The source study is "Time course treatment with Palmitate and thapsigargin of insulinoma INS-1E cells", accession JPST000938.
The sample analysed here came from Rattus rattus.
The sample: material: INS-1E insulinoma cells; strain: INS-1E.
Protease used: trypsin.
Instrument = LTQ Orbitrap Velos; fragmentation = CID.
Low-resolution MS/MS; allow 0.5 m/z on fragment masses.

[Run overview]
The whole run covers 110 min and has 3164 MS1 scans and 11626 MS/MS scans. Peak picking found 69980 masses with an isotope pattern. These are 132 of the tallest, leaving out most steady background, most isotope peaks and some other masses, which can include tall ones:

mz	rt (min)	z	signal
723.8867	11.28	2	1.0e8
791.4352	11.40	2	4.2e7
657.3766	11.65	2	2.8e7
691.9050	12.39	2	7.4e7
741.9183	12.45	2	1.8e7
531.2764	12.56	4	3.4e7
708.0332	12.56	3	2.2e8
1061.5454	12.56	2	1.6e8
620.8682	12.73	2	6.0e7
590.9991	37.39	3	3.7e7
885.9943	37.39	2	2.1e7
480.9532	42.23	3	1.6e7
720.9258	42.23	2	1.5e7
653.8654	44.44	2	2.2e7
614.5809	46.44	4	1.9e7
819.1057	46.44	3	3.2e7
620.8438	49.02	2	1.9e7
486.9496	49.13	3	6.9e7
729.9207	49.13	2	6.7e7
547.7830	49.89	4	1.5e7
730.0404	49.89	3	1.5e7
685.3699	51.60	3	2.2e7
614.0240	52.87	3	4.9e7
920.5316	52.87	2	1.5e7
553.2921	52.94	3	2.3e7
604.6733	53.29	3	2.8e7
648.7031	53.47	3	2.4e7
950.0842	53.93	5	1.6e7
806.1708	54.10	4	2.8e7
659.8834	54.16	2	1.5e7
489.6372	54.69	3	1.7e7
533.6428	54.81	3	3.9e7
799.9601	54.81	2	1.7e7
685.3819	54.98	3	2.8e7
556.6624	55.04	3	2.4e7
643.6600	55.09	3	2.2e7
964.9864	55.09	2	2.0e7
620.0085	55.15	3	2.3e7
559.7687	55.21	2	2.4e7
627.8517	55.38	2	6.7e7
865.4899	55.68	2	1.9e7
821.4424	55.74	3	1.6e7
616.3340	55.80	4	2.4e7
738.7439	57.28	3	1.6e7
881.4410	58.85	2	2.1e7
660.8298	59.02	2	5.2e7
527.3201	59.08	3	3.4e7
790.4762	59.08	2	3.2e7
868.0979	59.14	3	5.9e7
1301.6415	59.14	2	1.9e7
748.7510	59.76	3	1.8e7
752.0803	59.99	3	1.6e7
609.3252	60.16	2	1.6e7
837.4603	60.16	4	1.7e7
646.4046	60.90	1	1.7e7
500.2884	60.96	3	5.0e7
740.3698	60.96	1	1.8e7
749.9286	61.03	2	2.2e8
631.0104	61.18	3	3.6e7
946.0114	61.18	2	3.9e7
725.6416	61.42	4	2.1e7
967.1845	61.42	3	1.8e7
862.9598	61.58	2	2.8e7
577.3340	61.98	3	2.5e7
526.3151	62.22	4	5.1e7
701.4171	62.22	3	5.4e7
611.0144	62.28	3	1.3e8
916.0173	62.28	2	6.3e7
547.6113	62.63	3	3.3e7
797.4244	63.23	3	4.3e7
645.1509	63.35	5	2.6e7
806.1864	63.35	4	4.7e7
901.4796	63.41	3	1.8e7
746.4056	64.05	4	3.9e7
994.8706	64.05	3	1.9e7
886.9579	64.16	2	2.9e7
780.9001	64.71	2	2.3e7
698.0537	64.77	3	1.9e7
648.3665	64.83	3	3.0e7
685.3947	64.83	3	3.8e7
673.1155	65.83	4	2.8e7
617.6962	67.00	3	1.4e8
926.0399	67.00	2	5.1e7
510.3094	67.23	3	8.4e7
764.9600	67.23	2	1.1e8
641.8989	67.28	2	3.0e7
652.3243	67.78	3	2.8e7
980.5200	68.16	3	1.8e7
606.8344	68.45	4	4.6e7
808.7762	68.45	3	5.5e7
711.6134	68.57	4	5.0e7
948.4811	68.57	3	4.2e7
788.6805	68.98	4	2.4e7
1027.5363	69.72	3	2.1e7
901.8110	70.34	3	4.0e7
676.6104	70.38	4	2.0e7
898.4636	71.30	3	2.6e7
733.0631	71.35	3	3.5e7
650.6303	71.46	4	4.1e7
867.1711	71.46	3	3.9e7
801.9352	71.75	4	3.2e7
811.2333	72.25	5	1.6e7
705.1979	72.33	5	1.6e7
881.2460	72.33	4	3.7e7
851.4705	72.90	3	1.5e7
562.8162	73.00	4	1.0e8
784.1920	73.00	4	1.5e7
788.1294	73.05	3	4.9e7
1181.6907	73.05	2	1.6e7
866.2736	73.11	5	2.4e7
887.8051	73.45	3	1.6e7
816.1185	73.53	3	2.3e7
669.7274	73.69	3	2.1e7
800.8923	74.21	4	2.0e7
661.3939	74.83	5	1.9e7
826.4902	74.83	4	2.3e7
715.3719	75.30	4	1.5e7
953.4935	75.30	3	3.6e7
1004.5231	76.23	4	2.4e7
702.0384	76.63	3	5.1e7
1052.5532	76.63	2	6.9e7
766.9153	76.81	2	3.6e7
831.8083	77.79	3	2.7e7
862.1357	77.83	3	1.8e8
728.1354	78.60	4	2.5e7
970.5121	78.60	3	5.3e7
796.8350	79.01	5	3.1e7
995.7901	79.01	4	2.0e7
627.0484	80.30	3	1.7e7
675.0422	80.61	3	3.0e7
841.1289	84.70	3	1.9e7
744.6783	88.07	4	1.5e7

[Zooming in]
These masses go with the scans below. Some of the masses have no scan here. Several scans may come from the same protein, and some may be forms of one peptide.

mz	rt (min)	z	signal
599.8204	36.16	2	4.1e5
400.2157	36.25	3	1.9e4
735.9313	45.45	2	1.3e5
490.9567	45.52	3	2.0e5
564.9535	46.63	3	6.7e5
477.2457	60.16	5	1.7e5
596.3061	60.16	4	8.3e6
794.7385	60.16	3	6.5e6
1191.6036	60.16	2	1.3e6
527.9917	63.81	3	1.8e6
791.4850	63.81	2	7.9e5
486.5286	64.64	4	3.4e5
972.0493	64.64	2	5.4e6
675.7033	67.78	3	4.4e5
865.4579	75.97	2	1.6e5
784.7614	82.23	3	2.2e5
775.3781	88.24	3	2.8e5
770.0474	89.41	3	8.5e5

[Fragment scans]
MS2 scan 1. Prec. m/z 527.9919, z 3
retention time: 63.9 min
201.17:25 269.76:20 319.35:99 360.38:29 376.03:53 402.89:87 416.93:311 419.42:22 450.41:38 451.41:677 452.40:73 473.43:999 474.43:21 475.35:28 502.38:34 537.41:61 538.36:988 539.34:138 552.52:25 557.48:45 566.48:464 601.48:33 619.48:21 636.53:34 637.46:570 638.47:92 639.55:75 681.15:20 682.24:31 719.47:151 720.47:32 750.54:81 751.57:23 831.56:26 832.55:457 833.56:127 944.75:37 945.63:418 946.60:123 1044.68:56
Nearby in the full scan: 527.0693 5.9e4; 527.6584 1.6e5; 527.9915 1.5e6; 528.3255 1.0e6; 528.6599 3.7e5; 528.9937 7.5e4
Fragment annotation: y2++ 269.76; y3++ 319.35; b4++ 360.38; y4++ 376.03; b5++ 416.93; y1+ 451.41; y1+ 13C 452.40; b6++ 473.43; b2+ 475.35; y2+ 538.36; y2+ 13C 539.34; b8-H2O++ 557.48; b8++ 566.48; y3-H2O+ 619.48; y3+ 637.46; y3+ 13C 638.47; b4+ 719.47; b4+ 13C 720.47; y4+ 750.54; y4+ 13C 751.57; b5+ 832.55; b5+ 13C 833.56; b6+ 945.63; b6+ 13C 946.60; b7+ 1044.68
Likeliest peptide: (+304.21)-GIEDIIVSK(+304.21)
Est. probability: 0.99
Source protein: Crooked neck-like protein 1 (Crnkl1, P63155, Rattus norvegicus)

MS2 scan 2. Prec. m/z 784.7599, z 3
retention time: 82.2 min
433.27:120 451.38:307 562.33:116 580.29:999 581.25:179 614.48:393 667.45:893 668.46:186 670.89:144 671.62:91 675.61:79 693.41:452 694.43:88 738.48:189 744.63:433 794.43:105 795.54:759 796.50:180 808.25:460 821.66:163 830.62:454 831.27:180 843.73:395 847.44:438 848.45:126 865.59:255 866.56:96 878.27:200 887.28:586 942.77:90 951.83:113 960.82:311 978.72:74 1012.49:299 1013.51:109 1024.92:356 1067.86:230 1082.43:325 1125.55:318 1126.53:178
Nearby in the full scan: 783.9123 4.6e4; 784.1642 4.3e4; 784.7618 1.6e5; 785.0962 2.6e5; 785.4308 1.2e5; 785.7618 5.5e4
Fragment annotation: b3+ or b7++ 433.27; y1+ 451.38; b4-H2O+ or y2-H2O+ 562.33; b4+ 580.29; b4+ 13C 581.25; y6++ 614.48; y3+ 667.45; y3+ 13C 668.46; y7++ 670.89; b5+ 693.41; b5+ 13C 694.43; y4+ 738.48; y8++ 744.63; b6+ 794.43; y5+ 795.54; y5+ 13C 796.50; b11++ 808.25; y10-H2O++ 821.66; y10++ 830.62; b12++ 843.73; y11-H2O++ or b13-H2O++ 878.27; y11++ or b13++ 887.28; b14-H2O++ 942.77; b14++ or y12-H2O++ 951.83; y12++ 960.82; b8+ 1012.49; b8+ 13C 1013.51; y13++ 1024.92; y14++ 1082.43; b9+ 1125.55; b9+ 13C 1126.53
Likeliest peptide: (+42.01)-M(+15.99)DQFITAFLK(+304.21)GASEK(+304.21)
Est. probability: 0.99
Source protein: Interferon gamma inducible protein, isoform CRA_a (Ifi47, A6HDU9, Rattus norvegicus)

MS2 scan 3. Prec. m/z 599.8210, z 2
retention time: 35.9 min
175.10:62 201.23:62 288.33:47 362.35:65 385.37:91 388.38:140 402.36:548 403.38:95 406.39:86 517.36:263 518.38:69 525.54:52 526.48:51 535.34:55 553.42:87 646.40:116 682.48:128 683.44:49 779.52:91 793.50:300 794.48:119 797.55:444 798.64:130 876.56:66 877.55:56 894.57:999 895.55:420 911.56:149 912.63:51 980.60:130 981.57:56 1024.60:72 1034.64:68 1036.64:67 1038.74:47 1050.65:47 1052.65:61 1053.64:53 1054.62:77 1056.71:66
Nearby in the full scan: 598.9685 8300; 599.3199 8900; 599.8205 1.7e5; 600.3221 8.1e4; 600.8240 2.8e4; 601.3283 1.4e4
Fragment annotation: y1+ 175.10; y2+ 288.33; y3-NH3+ 385.37; y6-H2O++ 388.38; y3+ 402.36; y3+ 13C 403.38; b1+ 406.39; y4+ 517.36; y4+ 13C 518.38; a2+ 525.54; b2-H2O+ 535.34; b2+ 553.42; y5+ 646.40; b3+ 682.48; b3+ 13C 683.44; b4-H2O+ 779.52; y6+ 793.50; y6+ 13C 794.48; b4+ 797.55; b4+ 13C 798.64; b5-NH3+ 894.57; b5-NH3+ 13C 895.55; b5+ 911.56; b5+ 13C 912.63; b6+ 1024.60
Likeliest peptide: (+304.21)-TFEDNIR
Est. probability: 0.99
Source protein: Crooked neck-like protein 1 (Crnkl1, P63155, Rattus norvegicus)

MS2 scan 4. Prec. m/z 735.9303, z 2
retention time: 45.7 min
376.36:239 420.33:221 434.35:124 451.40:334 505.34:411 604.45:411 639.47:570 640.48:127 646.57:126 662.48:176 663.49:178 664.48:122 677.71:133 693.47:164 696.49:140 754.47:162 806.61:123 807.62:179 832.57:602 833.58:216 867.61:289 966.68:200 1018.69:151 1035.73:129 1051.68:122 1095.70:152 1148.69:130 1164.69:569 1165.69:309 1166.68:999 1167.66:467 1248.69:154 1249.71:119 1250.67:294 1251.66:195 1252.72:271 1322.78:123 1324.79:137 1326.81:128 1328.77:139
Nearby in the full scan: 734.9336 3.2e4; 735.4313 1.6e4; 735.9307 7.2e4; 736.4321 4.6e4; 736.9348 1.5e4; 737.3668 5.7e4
Fragment annotation: b1+ 376.36; y1-NH3+ or y5++ 434.35; y1+ 451.40; b2+ 505.34; b3+ 604.45; y3+ 639.47; y3+ 13C 640.48; y4+ 754.47; b5+ 832.57; b5+ 13C 833.58; y5+ 867.61; y6+ 966.68; y7+ 1095.70
Likeliest peptide: (+304.21)-AEVLDSTK(+304.21)
Est. probability: 0.99
Source protein: Cytochrome b-c1 complex subunit Rieske, mitochondrial (Uqcrfs1, P20788, Rattus norvegicus)

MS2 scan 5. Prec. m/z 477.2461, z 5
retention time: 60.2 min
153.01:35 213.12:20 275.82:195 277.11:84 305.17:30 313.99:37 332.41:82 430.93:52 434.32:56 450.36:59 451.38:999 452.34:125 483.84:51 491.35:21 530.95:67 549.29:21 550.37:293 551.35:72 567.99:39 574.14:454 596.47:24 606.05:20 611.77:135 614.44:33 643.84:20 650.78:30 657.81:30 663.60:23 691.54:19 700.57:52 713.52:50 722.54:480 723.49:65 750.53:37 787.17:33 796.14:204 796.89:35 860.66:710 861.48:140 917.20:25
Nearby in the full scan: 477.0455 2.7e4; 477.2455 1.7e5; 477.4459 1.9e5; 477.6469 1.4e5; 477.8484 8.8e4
Fragment annotation: y2++ 275.82; y3++ 332.41; y1+ 451.38; y1+ 13C 452.34; b2+ 491.35; y2+ 550.37; y2+ 13C 551.35; b8++ 614.44; b9++ 657.81; y3+ 663.60; b10-H2O++ 713.52; b10++ 722.54; b11++ 796.14; b12++ 860.66; b13++ 917.20
Likeliest peptide: (+304.21)-EGYDFHSSSEFEIVK(+304.21)
Est. probability: 0.99
Source protein: Alpha-centractin (Actr1a, P85515, Rattus norvegicus)

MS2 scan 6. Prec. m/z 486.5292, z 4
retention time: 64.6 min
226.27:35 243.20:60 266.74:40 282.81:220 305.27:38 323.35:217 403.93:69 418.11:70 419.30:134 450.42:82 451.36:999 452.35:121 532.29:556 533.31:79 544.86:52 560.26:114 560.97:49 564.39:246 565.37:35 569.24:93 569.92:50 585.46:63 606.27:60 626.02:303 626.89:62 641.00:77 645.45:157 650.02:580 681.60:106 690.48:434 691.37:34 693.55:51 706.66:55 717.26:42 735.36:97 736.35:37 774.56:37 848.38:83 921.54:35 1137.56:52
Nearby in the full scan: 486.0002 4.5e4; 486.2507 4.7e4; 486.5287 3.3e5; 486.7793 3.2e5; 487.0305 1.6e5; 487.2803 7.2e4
Fragment annotation: y1++ 226.27; b2++ 266.74; y2++ 282.81; b3++ 323.35; y4++ 403.93; b1+ 419.30; y1+ 451.36; y1+ 13C 452.35; b2+ 532.29; b2+ 13C 533.31; b7-H2O++ 560.26; y2+ 564.39; y2+ 13C 565.37; b7++ 569.24; y7++ 585.46; b8++ 626.02; y8-H2O++ 641.00; b3+ 645.45; y8++ 650.02; b9-H2O++ 681.60; b9++ 690.48; y3+ 693.55; y9++ 706.66; b4+ 774.56; b5+ 921.54; b7+ 1137.56
Likeliest peptide: (+304.21)-NLIEM(+15.99)SELEIK(+304.21)
Est. probability: 0.99
Source protein: Sorting nexin-5 (Snx5, B1H267, Rattus norvegicus)

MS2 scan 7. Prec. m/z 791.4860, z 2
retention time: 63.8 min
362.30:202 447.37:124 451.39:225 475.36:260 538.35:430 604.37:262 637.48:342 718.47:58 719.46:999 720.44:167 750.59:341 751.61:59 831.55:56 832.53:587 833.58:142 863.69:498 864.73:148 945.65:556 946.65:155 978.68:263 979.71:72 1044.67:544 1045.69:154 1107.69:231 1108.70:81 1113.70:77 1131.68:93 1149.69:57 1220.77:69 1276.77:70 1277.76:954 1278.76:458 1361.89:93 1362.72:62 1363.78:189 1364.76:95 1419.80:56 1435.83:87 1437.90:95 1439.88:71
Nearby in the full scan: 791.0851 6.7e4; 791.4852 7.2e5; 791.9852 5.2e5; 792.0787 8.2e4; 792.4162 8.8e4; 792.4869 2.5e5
Same neutral mass as scan 1, in a different charge state and at about the same time. Shared peaks include that scan's b4+, b5+, b6+, b7+, y1+, y2+, y3+ and y4+.
Fragment annotation: b1+ 362.30; a2+ 447.37; y1+ 451.39; b2+ 475.36; y2+ 538.35; b3+ 604.37; y3+ 637.48; b4+ 719.46; b4+ 13C 720.44; y4+ 750.59; y4+ 13C 751.61; b5+ 832.53; b5+ 13C 833.58; y5+ 863.69; y5+ 13C 864.73; b6+ 945.65; b6+ 13C 946.65; y6+ 978.68; y6+ 13C 979.71; b7+ 1044.67; b7+ 13C 1045.69; y7+ 1107.69; y7+ 13C 1108.70; b8-H2O+ 1113.70; b8+ 1131.68; y8+ 1220.77
Likeliest peptide: (+304.21)-GIEDIIVSK(+304.21)
Est. probability: 0.99
Source protein: Crooked neck-like protein 1 (Crnkl1, P63155, Rattus norvegicus)

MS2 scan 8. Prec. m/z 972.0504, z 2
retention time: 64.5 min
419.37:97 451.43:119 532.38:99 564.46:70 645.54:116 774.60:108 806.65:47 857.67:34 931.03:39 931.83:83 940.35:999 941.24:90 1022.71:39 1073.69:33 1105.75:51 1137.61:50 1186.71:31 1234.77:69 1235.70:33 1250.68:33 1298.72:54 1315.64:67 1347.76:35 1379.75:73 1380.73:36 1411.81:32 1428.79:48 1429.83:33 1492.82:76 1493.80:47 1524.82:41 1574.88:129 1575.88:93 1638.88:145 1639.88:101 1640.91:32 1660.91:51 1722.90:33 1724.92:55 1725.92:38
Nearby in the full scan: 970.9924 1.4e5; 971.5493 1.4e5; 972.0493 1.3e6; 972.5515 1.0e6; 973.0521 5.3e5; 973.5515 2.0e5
Same neutral mass as scan 6, at another charge and at about the same time. Recurring here: that scan's b1+, b2+, b3+, b4+, b7+, y1+ and y2+.
Fragment annotation: b1+ 419.37; y1+ 451.43; b2+ 532.38; y2+ 564.46; b3+ 645.54; b4+ 774.60; y4+ 806.65; y6+ 1022.71; b7+ 1137.61; b8+ 1250.68; y8+ 1298.72; b9+ 1379.75; b9+ 13C 1380.73; y9+ 1411.81; b10+ 1492.82; b10+ 13C 1493.80; y10+ 1524.82
Likeliest peptide: (+304.21)-NLIEM(+15.99)SELEIK(+304.21)
Est. probability: 0.99
Source protein: Sorting nexin-5 (Snx5, B1H267, Rattus norvegicus)

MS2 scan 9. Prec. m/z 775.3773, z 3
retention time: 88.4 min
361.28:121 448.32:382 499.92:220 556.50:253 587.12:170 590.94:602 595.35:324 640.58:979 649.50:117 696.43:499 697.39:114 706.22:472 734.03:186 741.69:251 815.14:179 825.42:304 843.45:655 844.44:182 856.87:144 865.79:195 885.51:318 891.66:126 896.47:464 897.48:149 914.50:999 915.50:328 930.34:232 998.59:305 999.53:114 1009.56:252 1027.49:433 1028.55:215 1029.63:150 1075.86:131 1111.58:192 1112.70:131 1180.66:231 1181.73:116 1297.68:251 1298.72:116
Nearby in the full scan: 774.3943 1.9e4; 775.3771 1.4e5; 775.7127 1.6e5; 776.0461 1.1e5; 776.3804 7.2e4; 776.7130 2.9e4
Fragment annotation: y3+ 361.28; y4+ 448.32; y5+ 595.35; y6+ 696.43; y6+ 13C 697.39; b12++ 815.14; y16++ or b13-H2O++ 856.87; b13++ 865.79; b17++ 1075.86
Likeliest peptide: (+304.21)-C(+57.02)FAADIISVLAM(+31.99)TM(+15.99)SGER
Est. probability: 0.40
Source protein: 26S proteasome non-ATPase regulatory subunit 2 (Psmd2, Q4FZT9, Rattus norvegicus), if the peptide is right

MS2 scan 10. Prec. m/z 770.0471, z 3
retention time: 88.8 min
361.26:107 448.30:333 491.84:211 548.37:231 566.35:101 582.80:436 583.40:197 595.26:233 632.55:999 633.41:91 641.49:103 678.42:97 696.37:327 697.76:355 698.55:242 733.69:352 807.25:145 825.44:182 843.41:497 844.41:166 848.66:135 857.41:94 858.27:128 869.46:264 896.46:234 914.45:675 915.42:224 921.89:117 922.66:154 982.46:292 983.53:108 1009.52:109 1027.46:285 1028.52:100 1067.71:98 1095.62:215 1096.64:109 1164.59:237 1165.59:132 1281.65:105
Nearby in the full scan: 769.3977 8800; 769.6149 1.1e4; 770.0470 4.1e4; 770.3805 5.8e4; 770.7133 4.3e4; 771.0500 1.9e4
Fragment annotation: y3+ 361.26; y4+ 448.30; b6++ 491.84; b7++ 548.37; y5+ 595.26; b9-H2O++ 632.55; b9++ 641.49; y6-H2O+ 678.42; y6+ 696.37; b10++ 697.76; b11++ 733.69; b12++ 807.25; y7-H2O+ 825.44; y7+ 843.41; y7+ 13C 844.41; b13-H2O++ or y16++ 848.66; b13++ 857.41; b5+ 869.46; y8-H2O+ 896.46; y8+ 914.45; y8+ 13C 915.42; y17++ 922.66; b6+ 982.46; b6+ 13C 983.53; y9-H2O+ 1009.52; y9+ 1027.46; y9+ 13C 1028.52; b17++ 1067.71; b7+ 1095.62; b7+ 13C 1096.64; b8-H2O+ 1164.59; b8-H2O+ 13C 1165.59; b9+ 1281.65
Likeliest peptide: (+304.21)-C(+57.02)FAADIISVLAM(+15.99)TM(+15.99)SGER
Est. probability: 0.99
Source protein: 26S proteasome non-ATPase regulatory subunit 2 (Psmd2, Q4FZT9, Rattus norvegicus)

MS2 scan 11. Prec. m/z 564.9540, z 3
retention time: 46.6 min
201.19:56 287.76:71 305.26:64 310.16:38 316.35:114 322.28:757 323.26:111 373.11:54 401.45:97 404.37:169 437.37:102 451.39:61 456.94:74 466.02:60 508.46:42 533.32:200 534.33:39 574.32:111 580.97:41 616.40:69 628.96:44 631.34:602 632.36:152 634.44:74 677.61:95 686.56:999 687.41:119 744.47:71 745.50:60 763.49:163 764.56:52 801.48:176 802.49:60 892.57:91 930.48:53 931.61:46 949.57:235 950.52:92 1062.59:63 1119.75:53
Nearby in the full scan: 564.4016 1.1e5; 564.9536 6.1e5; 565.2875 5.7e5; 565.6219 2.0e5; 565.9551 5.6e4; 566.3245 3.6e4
Fragment annotation: y4++ 287.76; y2-NH3+ 305.26; y5++ 316.35; y2+ 322.28; y7++ 401.45; b1+ 404.37; y3+ 437.37; y8-H2O++ 456.94; y8++ 466.02; b2+ 533.32; b2+ 13C 534.33; y4+ 574.32; y10++ 580.97; b3-H2O+ 616.40; b9++ 628.96; y5+ 631.34; y5+ 13C 632.36; b3+ 634.44; b10-H2O++ 677.61; b10++ 686.56; y6+ 744.47; b4+ 763.49; b4+ 13C 764.56; y7+ 801.48; y7+ 13C 802.49; b5+ 892.57; y8+ 930.48; b6+ 949.57; b6+ 13C 950.52; b7+ 1062.59; b8+ 1119.75
Likeliest peptide: (+304.21)-VETEEGIGHDFR
Est. probability: 0.99
Source protein: Neurobeachin-like 2 (Nbeal2, A0A8I6A0G8, Rattus norvegicus)

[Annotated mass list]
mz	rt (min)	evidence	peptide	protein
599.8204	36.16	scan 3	(+304.21)-TFEDNIR	Crnkl1
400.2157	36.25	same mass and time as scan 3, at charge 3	(+304.21)-TFEDNIR	Crnkl1
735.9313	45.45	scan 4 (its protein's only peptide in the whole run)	(+304.21)-AEVLDSTK(+304.21)	Uqcrfs1 (rests on one peptide)
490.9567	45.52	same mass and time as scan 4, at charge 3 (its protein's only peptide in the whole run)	(+304.21)-AEVLDSTK(+304.21)	Uqcrfs1 (rests on one peptide)
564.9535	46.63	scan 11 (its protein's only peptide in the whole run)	(+304.21)-VETEEGIGHDFR	Nbeal2 (rests on one peptide)
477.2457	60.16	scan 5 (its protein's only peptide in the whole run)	(+304.21)-EGYDFHSSSEFEIVK(+304.21)	Actr1a (rests on one peptide)
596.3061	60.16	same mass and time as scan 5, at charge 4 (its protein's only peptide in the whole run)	(+304.21)-EGYDFHSSSEFEIVK(+304.21)	Actr1a (rests on one peptide)
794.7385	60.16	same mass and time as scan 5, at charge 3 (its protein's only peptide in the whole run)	(+304.21)-EGYDFHSSSEFEIVK(+304.21)	Actr1a (rests on one peptide)
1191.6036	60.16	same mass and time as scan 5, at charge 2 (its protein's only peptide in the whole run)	(+304.21)-EGYDFHSSSEFEIVK(+304.21)	Actr1a (rests on one peptide)
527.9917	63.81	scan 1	(+304.21)-GIEDIIVSK(+304.21)	Crnkl1
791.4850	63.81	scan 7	(+304.21)-GIEDIIVSK(+304.21)	Crnkl1
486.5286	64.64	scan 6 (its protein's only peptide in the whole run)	(+304.21)-NLIEM(+15.99)SELEIK(+304.21)	Snx5 (rests on one peptide)
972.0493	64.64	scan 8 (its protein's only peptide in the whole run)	(+304.21)-NLIEM(+15.99)SELEIK(+304.21)	Snx5 (rests on one peptide)
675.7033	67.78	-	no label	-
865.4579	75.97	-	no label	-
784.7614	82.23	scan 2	(+42.01)-M(+15.99)DQFITAFLK(+304.21)GASEK(+304.21)	Ifi47
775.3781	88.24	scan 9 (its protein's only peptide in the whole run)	(+304.21)-C(+57.02)FAADIISVLAM(+31.99)TM(+15.99)SGER (only a guess)	Psmd2, if the peptide is right (rests on one peptide)
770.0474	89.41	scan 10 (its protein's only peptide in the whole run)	(+304.21)-C(+57.02)FAADIISVLAM(+15.99)TM(+15.99)SGER	Psmd2 (rests on one peptide)

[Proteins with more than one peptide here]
- Scans 1, 3 and 7: 2 peptides of Crooked neck-like protein 1 (Crnkl1, P63155, Rattus norvegicus). These scans cover residues 69-75 and 306-314 of its 690 residues.